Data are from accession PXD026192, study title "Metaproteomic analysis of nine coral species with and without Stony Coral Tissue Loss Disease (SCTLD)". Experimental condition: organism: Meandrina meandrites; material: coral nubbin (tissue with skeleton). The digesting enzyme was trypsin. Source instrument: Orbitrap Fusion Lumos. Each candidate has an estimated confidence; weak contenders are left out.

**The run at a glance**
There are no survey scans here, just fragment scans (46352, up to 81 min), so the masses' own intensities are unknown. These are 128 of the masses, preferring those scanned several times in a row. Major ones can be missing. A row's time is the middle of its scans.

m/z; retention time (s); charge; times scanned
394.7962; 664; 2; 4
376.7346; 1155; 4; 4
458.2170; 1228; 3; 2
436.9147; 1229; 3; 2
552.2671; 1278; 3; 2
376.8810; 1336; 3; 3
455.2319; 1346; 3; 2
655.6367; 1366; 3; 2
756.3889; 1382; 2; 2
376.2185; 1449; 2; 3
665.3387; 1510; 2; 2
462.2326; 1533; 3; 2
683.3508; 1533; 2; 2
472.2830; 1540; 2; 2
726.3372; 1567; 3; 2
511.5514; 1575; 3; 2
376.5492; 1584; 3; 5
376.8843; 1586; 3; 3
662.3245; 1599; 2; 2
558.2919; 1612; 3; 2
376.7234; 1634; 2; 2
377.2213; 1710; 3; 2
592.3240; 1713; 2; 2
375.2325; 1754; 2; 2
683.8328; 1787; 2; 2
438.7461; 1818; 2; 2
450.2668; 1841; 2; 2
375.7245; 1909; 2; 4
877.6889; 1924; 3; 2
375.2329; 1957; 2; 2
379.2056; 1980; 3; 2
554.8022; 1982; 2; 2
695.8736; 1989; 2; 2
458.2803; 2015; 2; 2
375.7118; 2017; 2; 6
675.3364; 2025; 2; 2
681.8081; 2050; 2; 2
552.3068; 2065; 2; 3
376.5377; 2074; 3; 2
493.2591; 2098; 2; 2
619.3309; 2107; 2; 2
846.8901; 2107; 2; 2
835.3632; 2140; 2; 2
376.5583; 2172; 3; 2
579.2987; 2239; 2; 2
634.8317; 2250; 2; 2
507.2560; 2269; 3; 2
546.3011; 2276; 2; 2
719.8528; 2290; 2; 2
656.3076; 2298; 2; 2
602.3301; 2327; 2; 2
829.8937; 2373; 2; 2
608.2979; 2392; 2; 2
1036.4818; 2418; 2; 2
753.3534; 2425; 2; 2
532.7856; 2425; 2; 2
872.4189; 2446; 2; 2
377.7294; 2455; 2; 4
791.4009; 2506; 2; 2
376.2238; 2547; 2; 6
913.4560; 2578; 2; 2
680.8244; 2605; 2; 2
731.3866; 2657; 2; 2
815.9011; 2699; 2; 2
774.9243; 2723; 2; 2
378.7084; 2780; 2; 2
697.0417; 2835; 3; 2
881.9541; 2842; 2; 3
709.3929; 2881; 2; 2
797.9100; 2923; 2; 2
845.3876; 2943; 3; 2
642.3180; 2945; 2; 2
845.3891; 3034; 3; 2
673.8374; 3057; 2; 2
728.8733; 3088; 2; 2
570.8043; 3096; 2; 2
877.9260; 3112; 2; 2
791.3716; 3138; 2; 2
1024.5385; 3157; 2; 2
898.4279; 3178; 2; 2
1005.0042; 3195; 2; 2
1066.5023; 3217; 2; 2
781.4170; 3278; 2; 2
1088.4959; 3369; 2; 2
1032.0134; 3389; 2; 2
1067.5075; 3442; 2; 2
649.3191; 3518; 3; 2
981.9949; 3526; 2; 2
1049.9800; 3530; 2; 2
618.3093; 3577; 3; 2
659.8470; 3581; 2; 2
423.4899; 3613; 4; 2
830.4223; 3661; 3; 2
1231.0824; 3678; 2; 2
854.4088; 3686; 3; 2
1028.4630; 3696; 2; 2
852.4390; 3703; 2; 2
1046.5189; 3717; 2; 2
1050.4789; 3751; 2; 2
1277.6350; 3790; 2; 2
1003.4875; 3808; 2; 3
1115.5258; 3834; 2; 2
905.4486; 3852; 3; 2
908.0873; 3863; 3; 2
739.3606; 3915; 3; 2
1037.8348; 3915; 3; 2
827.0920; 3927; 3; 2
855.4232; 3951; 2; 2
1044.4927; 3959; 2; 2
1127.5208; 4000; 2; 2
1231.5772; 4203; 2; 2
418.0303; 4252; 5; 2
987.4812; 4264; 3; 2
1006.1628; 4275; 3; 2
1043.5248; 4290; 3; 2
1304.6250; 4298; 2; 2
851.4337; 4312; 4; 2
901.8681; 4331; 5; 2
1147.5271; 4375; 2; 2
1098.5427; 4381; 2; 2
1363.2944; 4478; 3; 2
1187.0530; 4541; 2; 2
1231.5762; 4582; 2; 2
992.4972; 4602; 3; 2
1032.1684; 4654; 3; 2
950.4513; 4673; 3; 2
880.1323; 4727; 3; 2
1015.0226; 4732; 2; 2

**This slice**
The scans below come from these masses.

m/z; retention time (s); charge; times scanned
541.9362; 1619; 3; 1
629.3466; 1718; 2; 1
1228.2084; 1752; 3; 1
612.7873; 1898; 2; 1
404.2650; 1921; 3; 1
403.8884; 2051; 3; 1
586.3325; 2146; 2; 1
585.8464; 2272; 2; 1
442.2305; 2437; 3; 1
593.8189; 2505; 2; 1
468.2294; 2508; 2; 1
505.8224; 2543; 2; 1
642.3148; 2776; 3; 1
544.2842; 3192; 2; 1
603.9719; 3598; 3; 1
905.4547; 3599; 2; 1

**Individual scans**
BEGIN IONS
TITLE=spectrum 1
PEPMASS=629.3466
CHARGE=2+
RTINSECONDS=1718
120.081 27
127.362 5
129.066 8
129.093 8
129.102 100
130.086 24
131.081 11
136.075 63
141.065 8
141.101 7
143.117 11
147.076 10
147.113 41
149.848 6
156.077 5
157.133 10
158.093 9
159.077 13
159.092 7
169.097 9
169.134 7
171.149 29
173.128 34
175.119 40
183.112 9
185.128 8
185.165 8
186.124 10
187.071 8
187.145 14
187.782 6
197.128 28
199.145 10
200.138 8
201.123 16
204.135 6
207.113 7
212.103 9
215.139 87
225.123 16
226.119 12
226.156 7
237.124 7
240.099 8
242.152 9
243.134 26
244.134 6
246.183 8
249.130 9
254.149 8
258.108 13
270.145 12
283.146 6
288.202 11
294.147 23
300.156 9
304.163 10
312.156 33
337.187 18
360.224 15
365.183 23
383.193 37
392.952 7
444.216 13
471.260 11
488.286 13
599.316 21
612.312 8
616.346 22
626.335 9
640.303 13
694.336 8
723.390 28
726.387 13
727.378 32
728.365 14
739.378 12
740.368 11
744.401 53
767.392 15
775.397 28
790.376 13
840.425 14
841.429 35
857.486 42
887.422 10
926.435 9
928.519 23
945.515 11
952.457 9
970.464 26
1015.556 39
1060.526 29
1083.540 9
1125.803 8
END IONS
Candidate: ELSALQQQNVK, 0.99
Fragment matches: 129.10 -> y1-H2O, 130.09 -> y1-NH3, 147.11 -> y1, 215.14 -> a2, 225.12 -> b2-H2O, 243.13 -> b2, 246.18 -> y2, 300.16 -> y5-NH3++, 312.16 -> b3-H2O, 360.22 -> y3, 383.19 -> b4-H2O, 471.26 -> y4-NH3, 488.29 -> y4, 599.32 -> y5-NH3, 616.35 -> y5, 727.38 -> y6-NH3, 744.40 -> y6, 857.49 -> y7, 928.52 -> y8, 1015.56 -> y9

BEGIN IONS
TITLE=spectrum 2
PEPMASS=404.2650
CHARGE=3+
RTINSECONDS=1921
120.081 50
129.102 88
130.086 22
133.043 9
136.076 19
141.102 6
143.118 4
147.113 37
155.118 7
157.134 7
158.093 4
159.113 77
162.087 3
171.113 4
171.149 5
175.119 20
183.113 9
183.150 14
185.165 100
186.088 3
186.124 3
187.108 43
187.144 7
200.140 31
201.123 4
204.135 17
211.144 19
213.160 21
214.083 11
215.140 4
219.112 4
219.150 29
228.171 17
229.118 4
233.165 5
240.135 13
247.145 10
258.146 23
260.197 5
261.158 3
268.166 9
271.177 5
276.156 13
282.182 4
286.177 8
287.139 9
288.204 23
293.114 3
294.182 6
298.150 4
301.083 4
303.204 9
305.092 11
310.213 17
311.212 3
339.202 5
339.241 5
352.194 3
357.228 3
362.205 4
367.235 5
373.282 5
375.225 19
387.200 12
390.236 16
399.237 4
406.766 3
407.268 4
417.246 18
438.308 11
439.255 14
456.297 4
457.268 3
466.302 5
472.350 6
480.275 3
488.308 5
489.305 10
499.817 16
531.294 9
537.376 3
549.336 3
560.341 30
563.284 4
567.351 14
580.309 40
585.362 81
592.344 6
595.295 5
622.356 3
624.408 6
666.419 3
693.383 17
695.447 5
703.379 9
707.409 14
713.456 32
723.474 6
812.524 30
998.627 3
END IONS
Candidate: LVSVVKPIVEK, 0.99
Fragment matches: 129.10 -> y1-H2O, 130.09 -> y1-NH3, 147.11 -> y1, 185.17 -> a2, 213.16 -> b2, 258.15 -> y2-H2O, 268.17 -> internal VSV-H2O, 276.16 -> y2, 282.18 -> b3-H2O, 286.18 -> internal VSV, 310.21 -> internal PIV, 339.24 -> internal KPI, 357.23 -> y6++, 375.23 -> y3, 406.77 -> y7++, 438.31 -> internal VKPI, 439.26 -> internal PIVE, 456.30 -> y8++, 488.31 -> y4, 499.82 -> y9++, 567.35 -> y5-H2O, 585.36 -> y5, 695.45 -> y6-H2O, 713.46 -> y6, 723.47 -> b7, 812.52 -> y7, 998.63 -> y9

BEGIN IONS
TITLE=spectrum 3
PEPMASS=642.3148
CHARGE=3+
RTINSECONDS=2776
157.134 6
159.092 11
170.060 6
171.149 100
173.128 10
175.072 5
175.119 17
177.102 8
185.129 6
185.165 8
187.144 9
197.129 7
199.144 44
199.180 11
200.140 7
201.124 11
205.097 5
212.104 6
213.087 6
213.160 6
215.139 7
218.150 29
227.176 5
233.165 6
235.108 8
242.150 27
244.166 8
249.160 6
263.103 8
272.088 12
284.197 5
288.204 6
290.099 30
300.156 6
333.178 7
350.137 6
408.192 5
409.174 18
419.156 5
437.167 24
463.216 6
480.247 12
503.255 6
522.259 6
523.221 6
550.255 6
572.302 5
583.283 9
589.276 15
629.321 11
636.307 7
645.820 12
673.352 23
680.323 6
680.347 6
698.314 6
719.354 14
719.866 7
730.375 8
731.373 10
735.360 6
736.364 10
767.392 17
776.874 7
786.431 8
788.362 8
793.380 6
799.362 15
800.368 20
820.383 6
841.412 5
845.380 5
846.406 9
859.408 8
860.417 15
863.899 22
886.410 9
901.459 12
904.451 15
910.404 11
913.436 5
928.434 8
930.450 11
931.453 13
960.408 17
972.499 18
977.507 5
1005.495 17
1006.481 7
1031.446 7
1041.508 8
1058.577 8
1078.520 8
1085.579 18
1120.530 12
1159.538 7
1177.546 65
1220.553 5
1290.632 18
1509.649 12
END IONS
Candidate: VVSSDFIGDTHSSIFDAK, 0.99
Fragment matches: 171.15 -> a2, 199.14 -> b2, 200.14 -> y2-H2O, 201.12 -> y2-NH3, 218.15 -> y2, 272.09 -> internal SSD-H2O, 290.10 -> internal SSD, 333.18 -> y3, 350.14 -> internal SDF, 437.17 -> internal SSDF, 463.22 -> y4-NH3, 480.25 -> y4, 503.26 -> y9++, 589.28 -> y11++, 636.31 -> parent-H2O+++, 645.82 -> y12++, 719.35 -> y13++, 730.38 -> b7-H2O, 767.39 -> y7, 776.87 -> y14++, 820.38 -> y15++, 863.90 -> y16++, 904.45 -> y8, 913.44 -> y17++, 1005.50 -> y9, 1120.53 -> y10, 1159.54 -> y11-H2O, 1177.55 -> y11, 1290.63 -> y12

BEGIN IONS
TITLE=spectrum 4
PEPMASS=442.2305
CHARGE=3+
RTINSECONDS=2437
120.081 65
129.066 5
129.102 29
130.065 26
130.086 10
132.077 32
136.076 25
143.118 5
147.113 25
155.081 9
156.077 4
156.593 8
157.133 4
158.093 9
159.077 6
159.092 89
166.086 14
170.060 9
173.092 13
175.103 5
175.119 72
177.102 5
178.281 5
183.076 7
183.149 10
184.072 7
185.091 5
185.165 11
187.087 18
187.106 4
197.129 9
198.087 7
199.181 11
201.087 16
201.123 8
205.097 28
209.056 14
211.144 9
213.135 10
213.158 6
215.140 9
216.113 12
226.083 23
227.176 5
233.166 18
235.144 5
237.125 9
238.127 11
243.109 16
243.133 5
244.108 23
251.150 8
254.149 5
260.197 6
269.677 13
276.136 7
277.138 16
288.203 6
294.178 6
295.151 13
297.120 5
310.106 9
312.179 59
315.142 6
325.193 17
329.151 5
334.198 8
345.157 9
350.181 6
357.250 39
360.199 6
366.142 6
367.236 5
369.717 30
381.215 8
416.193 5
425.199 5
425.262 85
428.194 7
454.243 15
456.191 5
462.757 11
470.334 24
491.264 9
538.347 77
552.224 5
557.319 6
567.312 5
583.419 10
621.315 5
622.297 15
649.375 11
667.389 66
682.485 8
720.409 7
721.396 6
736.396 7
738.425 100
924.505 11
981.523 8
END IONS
Candidate: NQTGWAELLHR, 0.99
Fragment matches: 156.59 -> y2++, 158.09 -> y1-NH3, 159.08 -> internal TG, 159.09 -> immonium W, 173.09 -> internal AE-CO, 175.12 -> y1, 183.08 -> internal AE-H2O, 199.18 -> internal LL-CO, 201.09 -> internal AE, 213.14 -> y3++, 215.14 -> internal EL-CO, 216.11 -> internal GW-CO, 226.08 -> b2-NH3, 227.18 -> internal LL, 243.11 -> b2, 243.13 -> internal EL, 244.11 -> internal GW, 251.15 -> internal LH, 269.68 -> y4++, 295.15 -> y2-NH3, 312.18 -> y2, 315.14 -> internal GWA, 325.19 -> y5-H2O++, 334.20 -> y5++, 345.16 -> internal TGW, 369.72 -> y6++, 416.19 -> internal TGWA, 425.26 -> y3, 454.24 -> y7-NH3++, 462.76 -> y7++, 491.26 -> y8++, 538.35 -> y4, 649.38 -> y5-H2O, 667.39 -> y5, 720.41 -> y6-H2O, 721.40 -> y6-NH3, 738.43 -> y6, 924.51 -> y7, 981.52 -> y8

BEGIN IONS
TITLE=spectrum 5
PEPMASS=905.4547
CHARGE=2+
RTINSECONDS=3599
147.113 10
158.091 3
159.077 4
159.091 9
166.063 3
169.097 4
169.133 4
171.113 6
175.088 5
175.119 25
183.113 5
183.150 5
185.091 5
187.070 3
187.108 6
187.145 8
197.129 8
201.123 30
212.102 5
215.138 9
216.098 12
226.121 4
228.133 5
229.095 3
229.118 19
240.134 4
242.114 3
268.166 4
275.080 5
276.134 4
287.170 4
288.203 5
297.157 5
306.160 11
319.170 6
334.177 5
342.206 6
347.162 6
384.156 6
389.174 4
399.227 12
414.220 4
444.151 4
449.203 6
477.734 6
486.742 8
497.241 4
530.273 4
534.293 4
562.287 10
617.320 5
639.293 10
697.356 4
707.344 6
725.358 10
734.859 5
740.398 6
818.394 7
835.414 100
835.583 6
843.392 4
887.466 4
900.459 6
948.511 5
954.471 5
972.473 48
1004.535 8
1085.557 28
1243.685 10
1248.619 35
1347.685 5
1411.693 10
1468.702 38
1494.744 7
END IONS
Candidate: DLIGYYIHPVGFEMR, 0.99
Fragment matches: 158.09 -> y1-NH3, 169.13 -> internal PV-CO, 171.11 -> internal IG, 175.12 -> y1, 197.13 -> internal PV, 201.12 -> a2, 229.12 -> b2, 306.16 -> y2, 334.18 -> internal IGY, 342.21 -> b3, 384.16 -> internal GYY, 399.23 -> b4, 477.73 -> y8-H2O++, 486.74 -> y8++, 497.24 -> internal IGYY, 534.29 -> a5, 562.29 -> b5, 639.29 -> y5, 697.36 -> a6, 707.34 -> b6-H2O, 725.36 -> b6, 734.86 -> y12++, 818.39 -> b14++, 835.41 -> y7, 954.47 -> y8-H2O, 972.47 -> y8, 1085.56 -> y9, 1248.62 -> y10, 1411.69 -> y11, 1468.70 -> y12

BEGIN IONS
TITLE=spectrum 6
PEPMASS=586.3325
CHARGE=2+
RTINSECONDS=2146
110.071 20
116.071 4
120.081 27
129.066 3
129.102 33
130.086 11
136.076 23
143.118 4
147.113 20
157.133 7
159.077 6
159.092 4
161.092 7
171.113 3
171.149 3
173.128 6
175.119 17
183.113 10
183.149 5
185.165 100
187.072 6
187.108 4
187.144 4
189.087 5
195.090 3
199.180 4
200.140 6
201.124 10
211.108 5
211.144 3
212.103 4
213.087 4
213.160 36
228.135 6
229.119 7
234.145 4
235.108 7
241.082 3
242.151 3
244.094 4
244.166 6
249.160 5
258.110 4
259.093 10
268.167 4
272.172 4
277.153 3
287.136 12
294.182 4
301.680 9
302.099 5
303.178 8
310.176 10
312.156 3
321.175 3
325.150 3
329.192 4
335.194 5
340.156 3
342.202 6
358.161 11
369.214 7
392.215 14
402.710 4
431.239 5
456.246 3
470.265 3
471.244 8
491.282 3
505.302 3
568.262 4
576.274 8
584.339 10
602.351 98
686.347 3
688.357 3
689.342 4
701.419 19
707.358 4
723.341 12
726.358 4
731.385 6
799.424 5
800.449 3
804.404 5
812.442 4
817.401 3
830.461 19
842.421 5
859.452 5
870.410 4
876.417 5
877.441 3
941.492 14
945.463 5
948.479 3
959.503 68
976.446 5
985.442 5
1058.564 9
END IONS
Candidate: LVEEVPLGTSK, 0.99
Fragment matches: 129.10 -> y1-H2O, 130.09 -> y1-NH3, 143.12 -> internal LG-CO, 147.11 -> y1, 159.08 -> internal GT, 161.09 -> internal TS-CO, 171.11 -> internal LG, 183.15 -> internal PL-CO, 185.17 -> a2, 189.09 -> internal TS, 201.12 -> internal VE-CO, 211.11 -> internal VE-H2O, 211.14 -> internal PL, 213.16 -> b2, 229.12 -> internal VE, 234.15 -> y2, 241.08 -> internal EE-H2O, 259.09 -> internal EE, 268.17 -> internal PLG, 301.68 -> y6++, 335.19 -> y3, 342.20 -> b3, 358.16 -> internal VEE, 369.21 -> internal PLGT, 392.22 -> y4, 456.25 -> internal PLGTS, 471.24 -> b4, 505.30 -> y5, 584.34 -> y6-H2O, 602.35 -> y6, 701.42 -> y7, 830.46 -> y8, 941.49 -> y9-H2O, 959.50 -> y9, 1058.56 -> y10

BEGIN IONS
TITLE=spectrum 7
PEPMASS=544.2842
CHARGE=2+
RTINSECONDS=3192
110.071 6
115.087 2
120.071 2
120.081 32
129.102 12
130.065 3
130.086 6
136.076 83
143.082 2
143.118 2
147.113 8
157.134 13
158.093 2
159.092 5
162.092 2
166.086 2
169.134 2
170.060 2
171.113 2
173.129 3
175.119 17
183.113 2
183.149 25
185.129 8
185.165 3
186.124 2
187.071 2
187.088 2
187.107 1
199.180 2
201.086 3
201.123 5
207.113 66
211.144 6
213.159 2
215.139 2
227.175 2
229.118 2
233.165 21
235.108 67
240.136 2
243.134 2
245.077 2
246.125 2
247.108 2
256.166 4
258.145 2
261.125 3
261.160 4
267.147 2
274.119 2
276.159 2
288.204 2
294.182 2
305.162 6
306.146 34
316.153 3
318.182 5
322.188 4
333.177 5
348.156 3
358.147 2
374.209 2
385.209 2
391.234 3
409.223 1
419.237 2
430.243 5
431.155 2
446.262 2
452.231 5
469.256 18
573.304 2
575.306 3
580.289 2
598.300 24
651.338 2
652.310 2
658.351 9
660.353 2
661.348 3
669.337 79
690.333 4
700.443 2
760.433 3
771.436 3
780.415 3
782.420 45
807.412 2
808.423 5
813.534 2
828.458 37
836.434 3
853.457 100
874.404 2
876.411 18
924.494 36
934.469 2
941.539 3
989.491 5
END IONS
Candidate: SFAIMFPFK, 0.75
Fragment matches: 120.08 -> immonium F, 129.10 -> y1-H2O, 130.09 -> y1-NH3, 147.11 -> y1, 157.13 -> internal AI-CO, 185.13 -> internal AI, 207.11 -> a2, 235.11 -> b2, 294.18 -> y2, 306.15 -> b3, 374.21 -> y3-NH3, 391.23 -> y3, 652.31 -> y5-NH3, 836.43 -> y7-NH3, 853.46 -> y7

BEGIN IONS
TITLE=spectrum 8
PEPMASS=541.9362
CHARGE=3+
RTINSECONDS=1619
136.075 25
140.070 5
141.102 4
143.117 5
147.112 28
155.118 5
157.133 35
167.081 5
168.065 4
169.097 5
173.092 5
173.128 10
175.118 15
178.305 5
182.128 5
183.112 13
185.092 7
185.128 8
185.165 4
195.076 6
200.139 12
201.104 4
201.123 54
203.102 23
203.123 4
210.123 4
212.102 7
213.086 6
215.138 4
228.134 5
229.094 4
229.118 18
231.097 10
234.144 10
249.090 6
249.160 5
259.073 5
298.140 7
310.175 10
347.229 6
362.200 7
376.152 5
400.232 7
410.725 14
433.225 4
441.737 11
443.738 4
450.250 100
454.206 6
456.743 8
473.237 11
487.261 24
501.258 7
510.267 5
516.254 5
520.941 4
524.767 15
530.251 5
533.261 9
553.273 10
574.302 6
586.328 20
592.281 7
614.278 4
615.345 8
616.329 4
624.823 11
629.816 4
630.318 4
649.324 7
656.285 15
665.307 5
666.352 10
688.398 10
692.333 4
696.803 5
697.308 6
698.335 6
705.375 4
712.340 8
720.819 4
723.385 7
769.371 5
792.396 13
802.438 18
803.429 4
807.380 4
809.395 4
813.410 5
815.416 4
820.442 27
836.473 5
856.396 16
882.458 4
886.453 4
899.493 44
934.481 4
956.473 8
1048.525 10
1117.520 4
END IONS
Candidate: DLM[Oxidation]TVNNPHVSPQR, 0.99
Fragment matches: 175.12 -> y1, 201.12 -> a2, 229.12 -> b2, 362.20 -> y6++, 376.15 -> b3, 400.23 -> y3, 410.73 -> y7++, 487.26 -> y4, 516.25 -> y9-NH3++, 524.77 -> y9++, 574.30 -> y10++, 586.33 -> y5, 624.82 -> y11++, 698.34 -> y12++, 705.38 -> y6-H2O, 723.39 -> y6, 802.44 -> y7-H2O, 820.44 -> y7, 934.48 -> y8, 1048.53 -> y9

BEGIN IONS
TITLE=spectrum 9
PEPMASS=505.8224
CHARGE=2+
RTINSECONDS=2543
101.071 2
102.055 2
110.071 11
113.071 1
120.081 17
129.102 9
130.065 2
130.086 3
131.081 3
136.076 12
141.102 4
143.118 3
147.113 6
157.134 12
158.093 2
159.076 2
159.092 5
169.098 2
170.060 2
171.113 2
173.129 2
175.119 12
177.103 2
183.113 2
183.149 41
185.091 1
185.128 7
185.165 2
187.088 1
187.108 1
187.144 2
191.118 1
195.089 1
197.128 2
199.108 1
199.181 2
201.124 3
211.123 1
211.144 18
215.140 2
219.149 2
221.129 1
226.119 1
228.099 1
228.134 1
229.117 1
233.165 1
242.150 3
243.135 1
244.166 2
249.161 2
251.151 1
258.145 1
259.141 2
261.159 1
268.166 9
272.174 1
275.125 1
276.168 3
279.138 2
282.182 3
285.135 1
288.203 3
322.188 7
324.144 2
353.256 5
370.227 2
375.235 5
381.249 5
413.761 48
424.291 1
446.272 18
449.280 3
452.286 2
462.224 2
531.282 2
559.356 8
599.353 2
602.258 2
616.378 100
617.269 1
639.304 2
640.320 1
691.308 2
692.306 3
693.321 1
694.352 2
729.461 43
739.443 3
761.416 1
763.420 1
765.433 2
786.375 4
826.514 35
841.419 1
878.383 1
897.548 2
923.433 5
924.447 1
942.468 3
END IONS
Candidate: LAPLGALLSR, 0.90
Fragment matches: 141.10 -> internal AP-CO, 143.12 -> internal LG-CO, 157.13 -> a2, 158.09 -> y1-NH3, 169.10 -> internal AP, 171.11 -> internal LG, 173.13 -> internal LS-CO, 175.12 -> y1, 183.11 -> internal LS-H2O, 183.15 -> internal PL-CO, 185.13 -> b2, 201.12 -> internal LS, 211.14 -> internal PL, 242.15 -> internal LGA, 268.17 -> internal PLG, 282.18 -> b3, 375.24 -> y3, 413.76 -> y8++, 424.29 -> a5, 449.28 -> y9++, 452.29 -> b5, 559.36 -> y5, 599.35 -> y6-NH3, 616.38 -> y6, 729.46 -> y7, 826.51 -> y8, 897.55 -> y9

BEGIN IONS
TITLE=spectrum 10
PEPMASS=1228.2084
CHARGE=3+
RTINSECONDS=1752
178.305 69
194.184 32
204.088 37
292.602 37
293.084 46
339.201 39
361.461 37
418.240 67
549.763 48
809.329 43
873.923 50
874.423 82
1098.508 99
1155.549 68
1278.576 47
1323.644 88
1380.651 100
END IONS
Candidate: not identified

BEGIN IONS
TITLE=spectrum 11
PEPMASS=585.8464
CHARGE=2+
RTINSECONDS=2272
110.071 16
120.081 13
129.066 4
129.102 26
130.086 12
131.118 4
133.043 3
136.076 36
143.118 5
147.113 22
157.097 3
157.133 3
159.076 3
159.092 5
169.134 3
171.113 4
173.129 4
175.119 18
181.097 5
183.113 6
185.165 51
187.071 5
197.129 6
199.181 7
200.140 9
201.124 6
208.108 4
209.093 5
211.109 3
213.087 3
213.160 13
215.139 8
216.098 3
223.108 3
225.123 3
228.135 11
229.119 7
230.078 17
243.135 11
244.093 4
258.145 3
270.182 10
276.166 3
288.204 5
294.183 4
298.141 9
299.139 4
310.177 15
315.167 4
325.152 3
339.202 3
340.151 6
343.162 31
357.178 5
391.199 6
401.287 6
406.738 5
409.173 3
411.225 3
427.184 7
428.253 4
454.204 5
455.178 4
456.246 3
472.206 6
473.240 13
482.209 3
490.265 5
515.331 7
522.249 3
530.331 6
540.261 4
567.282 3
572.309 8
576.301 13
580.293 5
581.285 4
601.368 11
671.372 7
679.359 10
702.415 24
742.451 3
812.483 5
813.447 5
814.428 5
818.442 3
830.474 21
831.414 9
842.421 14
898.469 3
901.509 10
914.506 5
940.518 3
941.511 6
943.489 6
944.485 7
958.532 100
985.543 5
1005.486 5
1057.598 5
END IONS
Candidate: LVGAQTAELIR, 0.99
Fragment matches: 175.12 -> y1, 185.17 -> a2, 213.16 -> b2, 228.14 -> internal VGA, 270.18 -> b3, 288.20 -> y2, 401.29 -> y3, 406.74 -> y7-H2O++, 530.33 -> y4, 601.37 -> y5, 702.42 -> y6, 813.45 -> y7-NH3, 830.47 -> y7, 901.51 -> y8, 940.52 -> y9-H2O, 941.51 -> y9-NH3, 958.53 -> y9, 1057.60 -> y10

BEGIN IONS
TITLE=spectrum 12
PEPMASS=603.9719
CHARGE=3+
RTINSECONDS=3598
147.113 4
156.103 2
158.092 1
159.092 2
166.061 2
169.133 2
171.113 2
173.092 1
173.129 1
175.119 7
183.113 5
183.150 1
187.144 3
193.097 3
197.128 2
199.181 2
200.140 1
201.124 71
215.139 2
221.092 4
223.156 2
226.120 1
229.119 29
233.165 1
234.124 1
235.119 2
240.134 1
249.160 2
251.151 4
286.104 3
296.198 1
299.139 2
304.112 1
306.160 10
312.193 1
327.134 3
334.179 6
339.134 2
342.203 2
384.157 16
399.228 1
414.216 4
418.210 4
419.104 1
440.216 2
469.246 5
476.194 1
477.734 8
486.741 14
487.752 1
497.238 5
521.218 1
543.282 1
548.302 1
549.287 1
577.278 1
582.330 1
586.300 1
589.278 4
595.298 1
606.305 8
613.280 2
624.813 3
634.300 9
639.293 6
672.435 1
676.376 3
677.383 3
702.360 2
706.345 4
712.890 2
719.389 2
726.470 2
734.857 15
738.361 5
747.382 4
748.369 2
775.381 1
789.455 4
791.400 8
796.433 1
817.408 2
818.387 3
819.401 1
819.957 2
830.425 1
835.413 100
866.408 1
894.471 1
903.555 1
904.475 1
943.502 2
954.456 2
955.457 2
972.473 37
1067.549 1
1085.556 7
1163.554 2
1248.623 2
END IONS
The same neutral mass as scan 5, at another charge and at about the same time. Recurring here: that scan's y2, y5, y7, y8, y8++, y9, y10 and y12++.
Candidate: DLIGYYIHPVGFEMR, 0.99
Fragment matches: 158.09 -> y1-NH3, 169.13 -> internal PV-CO, 171.11 -> internal IG, 175.12 -> y1, 193.10 -> internal GY-CO, 197.13 -> internal PV, 201.12 -> a2, 221.09 -> internal GY, 223.16 -> internal IH-CO, 229.12 -> b2, 235.12 -> internal HP, 251.15 -> internal IH, 299.14 -> internal YY-CO, 306.16 -> y2, 327.13 -> internal YY, 334.18 -> internal IGY, 342.20 -> b3, 384.16 -> internal GYY, 399.23 -> b4, 414.22 -> internal YIH, 418.21 -> y7++, 440.22 -> internal YYI, 477.73 -> y8-H2O++, 486.74 -> y8++, 497.24 -> internal IGYY, 543.28 -> y9++, 577.28 -> internal YYIH, 624.81 -> y10++, 639.29 -> y5, 706.35 -> y11++, 734.86 -> y12++, 738.36 -> y6, 791.40 -> y13++, 817.41 -> y7-H2O, 835.41 -> y7, 954.46 -> y8-H2O, 955.46 -> y8-H2O iso1, 972.47 -> y8, 1067.55 -> y9-H2O, 1085.56 -> y9, 1248.62 -> y10

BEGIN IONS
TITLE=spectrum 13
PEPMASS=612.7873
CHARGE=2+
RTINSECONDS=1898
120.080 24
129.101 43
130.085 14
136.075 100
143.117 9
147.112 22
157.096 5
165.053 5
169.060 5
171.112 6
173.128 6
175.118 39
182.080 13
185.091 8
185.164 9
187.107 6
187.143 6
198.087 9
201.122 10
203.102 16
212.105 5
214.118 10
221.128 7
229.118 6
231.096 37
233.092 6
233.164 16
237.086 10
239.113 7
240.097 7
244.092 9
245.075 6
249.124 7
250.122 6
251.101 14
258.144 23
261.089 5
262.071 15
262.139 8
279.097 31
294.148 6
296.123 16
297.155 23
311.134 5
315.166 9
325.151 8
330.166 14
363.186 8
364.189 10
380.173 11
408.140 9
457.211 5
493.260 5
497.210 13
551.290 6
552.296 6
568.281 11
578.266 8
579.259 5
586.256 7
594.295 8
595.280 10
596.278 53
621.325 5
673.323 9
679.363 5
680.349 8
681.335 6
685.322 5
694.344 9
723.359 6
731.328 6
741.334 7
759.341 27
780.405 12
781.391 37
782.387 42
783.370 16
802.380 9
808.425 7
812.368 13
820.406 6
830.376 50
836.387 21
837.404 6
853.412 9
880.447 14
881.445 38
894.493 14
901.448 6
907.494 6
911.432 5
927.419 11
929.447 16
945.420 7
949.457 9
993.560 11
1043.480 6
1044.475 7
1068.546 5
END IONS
Candidate: HTGSNVYAVNY, 0.90; else HTSGNVYAVNY, 0.10
Fragment matches for the first candidate: 136.08 -> immonium Y, 182.08 -> y1, 239.11 -> b2, 279.10 -> y2-NH3, 296.12 -> y2, 380.17 -> b7++, 497.21 -> b5, 568.28 -> a6, 578.27 -> b6-H2O, 596.28 -> b6, 741.33 -> b7-H2O, 759.34 -> b7, 802.38 -> a8, 812.37 -> b8-H2O, 830.38 -> b8, 901.45 -> a9, 911.43 -> b9-H2O, 929.45 -> b9, 1043.48 -> b10, 1044.48 -> b10 iso1

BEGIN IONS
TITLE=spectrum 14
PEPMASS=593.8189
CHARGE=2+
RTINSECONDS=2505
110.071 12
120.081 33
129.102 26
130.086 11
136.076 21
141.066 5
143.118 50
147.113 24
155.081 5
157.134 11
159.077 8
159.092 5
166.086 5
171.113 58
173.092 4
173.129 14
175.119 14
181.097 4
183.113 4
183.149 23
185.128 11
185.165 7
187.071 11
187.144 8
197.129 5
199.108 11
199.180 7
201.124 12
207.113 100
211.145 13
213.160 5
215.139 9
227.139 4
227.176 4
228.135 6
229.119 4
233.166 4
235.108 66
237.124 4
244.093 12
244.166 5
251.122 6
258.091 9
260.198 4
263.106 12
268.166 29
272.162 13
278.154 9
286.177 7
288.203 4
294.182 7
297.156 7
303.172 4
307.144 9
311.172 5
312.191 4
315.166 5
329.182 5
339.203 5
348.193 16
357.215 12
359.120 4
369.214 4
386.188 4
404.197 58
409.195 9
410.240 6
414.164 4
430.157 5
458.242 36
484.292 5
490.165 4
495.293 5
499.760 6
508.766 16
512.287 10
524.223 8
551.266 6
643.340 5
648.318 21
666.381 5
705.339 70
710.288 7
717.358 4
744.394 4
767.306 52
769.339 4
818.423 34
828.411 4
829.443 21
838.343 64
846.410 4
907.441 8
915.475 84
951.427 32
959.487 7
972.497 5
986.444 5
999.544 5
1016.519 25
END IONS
Candidate: AVTPLGPFPC[Carbamidomethyl]K, 0.99
Fragment matches: 120.08 -> immonium F, 129.10 -> y1-H2O, 130.09 -> y1-NH3, 143.12 -> a2, 147.11 -> y1, 171.11 -> b2, 244.17 -> a3, 268.17 -> internal PLG, 272.16 -> b3, 294.18 -> internal TPL-H2O, 307.14 -> y2, 312.19 -> internal TPL, 369.21 -> b4, 386.19 -> y3-H2O, 404.20 -> y3, 458.24 -> y8++, 499.76 -> y9-H2O++, 508.77 -> y9++, 512.29 -> internal PLGPF, 551.27 -> y4, 648.32 -> y5, 705.34 -> y6, 818.42 -> y7, 915.48 -> y8, 1016.52 -> y9

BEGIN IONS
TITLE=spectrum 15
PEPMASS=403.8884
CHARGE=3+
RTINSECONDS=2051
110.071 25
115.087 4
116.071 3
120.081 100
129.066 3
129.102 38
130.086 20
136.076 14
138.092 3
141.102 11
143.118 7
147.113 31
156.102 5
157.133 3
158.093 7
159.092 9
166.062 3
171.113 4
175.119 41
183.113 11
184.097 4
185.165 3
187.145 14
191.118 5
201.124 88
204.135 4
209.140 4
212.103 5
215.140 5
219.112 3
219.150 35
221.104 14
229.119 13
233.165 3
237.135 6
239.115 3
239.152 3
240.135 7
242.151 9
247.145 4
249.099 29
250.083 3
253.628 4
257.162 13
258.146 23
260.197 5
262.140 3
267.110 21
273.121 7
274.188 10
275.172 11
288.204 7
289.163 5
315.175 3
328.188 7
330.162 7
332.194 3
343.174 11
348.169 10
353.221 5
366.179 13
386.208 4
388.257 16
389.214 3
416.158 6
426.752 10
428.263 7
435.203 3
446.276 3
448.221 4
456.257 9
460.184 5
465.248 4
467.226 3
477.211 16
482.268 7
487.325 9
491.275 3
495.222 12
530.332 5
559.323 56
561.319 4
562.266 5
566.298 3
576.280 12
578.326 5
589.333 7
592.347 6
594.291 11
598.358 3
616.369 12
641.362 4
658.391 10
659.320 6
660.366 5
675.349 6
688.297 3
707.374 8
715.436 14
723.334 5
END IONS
Candidate: DLEHVEVLQK, 0.99
Fragment matches: 110.07 -> immonium H, 129.10 -> y1-H2O, 130.09 -> y1-NH3, 138.09 -> y2++, 147.11 -> y1, 201.12 -> a2, 229.12 -> b2, 257.16 -> y2-H2O, 258.15 -> y2-NH3, 275.17 -> y2, 328.19 -> internal VEV, 348.17 -> internal EHV-H2O, 366.18 -> internal EHV, 388.26 -> y3, 426.75 -> y7++, 465.25 -> internal HVEV, 467.23 -> a4, 477.21 -> b4-H2O, 482.27 -> y8-H2O++, 487.33 -> y4, 491.28 -> y8++, 495.22 -> b4, 566.30 -> a5, 576.28 -> b5-H2O, 594.29 -> b5, 598.36 -> y5-H2O, 616.37 -> y5, 715.44 -> y6, 723.33 -> b6

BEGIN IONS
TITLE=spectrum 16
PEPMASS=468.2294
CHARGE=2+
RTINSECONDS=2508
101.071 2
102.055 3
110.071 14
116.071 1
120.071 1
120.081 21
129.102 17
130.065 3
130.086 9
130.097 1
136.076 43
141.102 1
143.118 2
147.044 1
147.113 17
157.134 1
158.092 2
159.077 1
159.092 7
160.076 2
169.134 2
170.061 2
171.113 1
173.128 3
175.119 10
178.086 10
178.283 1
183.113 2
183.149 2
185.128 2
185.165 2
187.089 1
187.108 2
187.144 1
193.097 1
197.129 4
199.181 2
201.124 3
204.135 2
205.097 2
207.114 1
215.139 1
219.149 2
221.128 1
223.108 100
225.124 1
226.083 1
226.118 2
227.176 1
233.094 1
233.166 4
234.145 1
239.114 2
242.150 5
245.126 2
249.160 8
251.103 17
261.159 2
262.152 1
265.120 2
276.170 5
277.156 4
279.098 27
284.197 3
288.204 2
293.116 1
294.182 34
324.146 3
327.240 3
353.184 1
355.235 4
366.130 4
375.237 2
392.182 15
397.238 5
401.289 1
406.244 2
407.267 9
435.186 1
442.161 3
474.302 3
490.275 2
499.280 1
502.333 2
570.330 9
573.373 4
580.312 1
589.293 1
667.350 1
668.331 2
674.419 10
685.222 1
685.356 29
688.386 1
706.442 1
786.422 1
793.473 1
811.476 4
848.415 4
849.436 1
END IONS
Candidate: SYDYLFK, 0.99
Fragment matches: 120.08 -> immonium F, 129.10 -> y1-H2O, 130.09 -> y1-NH3, 136.08 -> immonium Y, 147.11 -> y1, 223.11 -> a2, 233.09 -> b2-H2O, 233.17 -> internal LF-CO, 251.10 -> b2, 261.16 -> internal LF, 276.17 -> y2-H2O, 277.16 -> y2-NH3, 279.10 -> internal YD, 294.18 -> y2, 366.13 -> b3, 392.18 -> internal DYL, 407.27 -> y3, 442.16 -> internal YDY, 570.33 -> y4, 667.35 -> y5-H2O, 668.33 -> y5-NH3, 685.36 -> y5, 848.42 -> y6

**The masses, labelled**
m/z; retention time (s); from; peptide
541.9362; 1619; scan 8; DLM[Oxidation]TVNNPHVSPQR
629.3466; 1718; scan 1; ELSALQQQNVK
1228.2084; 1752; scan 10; unknown
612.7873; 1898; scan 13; HTGSNVYAVNY
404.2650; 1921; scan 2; LVSVVKPIVEK
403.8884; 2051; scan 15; DLEHVEVLQK
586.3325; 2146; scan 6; LVEEVPLGTSK
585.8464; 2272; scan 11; LVGAQTAELIR
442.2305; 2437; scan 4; NQTGWAELLHR
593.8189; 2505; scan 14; AVTPLGPFPC[Carbamidomethyl]K
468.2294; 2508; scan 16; SYDYLFK
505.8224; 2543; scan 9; LAPLGALLSR
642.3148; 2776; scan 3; VVSSDFIGDTHSSIFDAK
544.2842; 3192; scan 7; SFAIMFPFK (uncertain)
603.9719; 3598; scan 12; DLIGYYIHPVGFEMR
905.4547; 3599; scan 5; DLIGYYIHPVGFEMR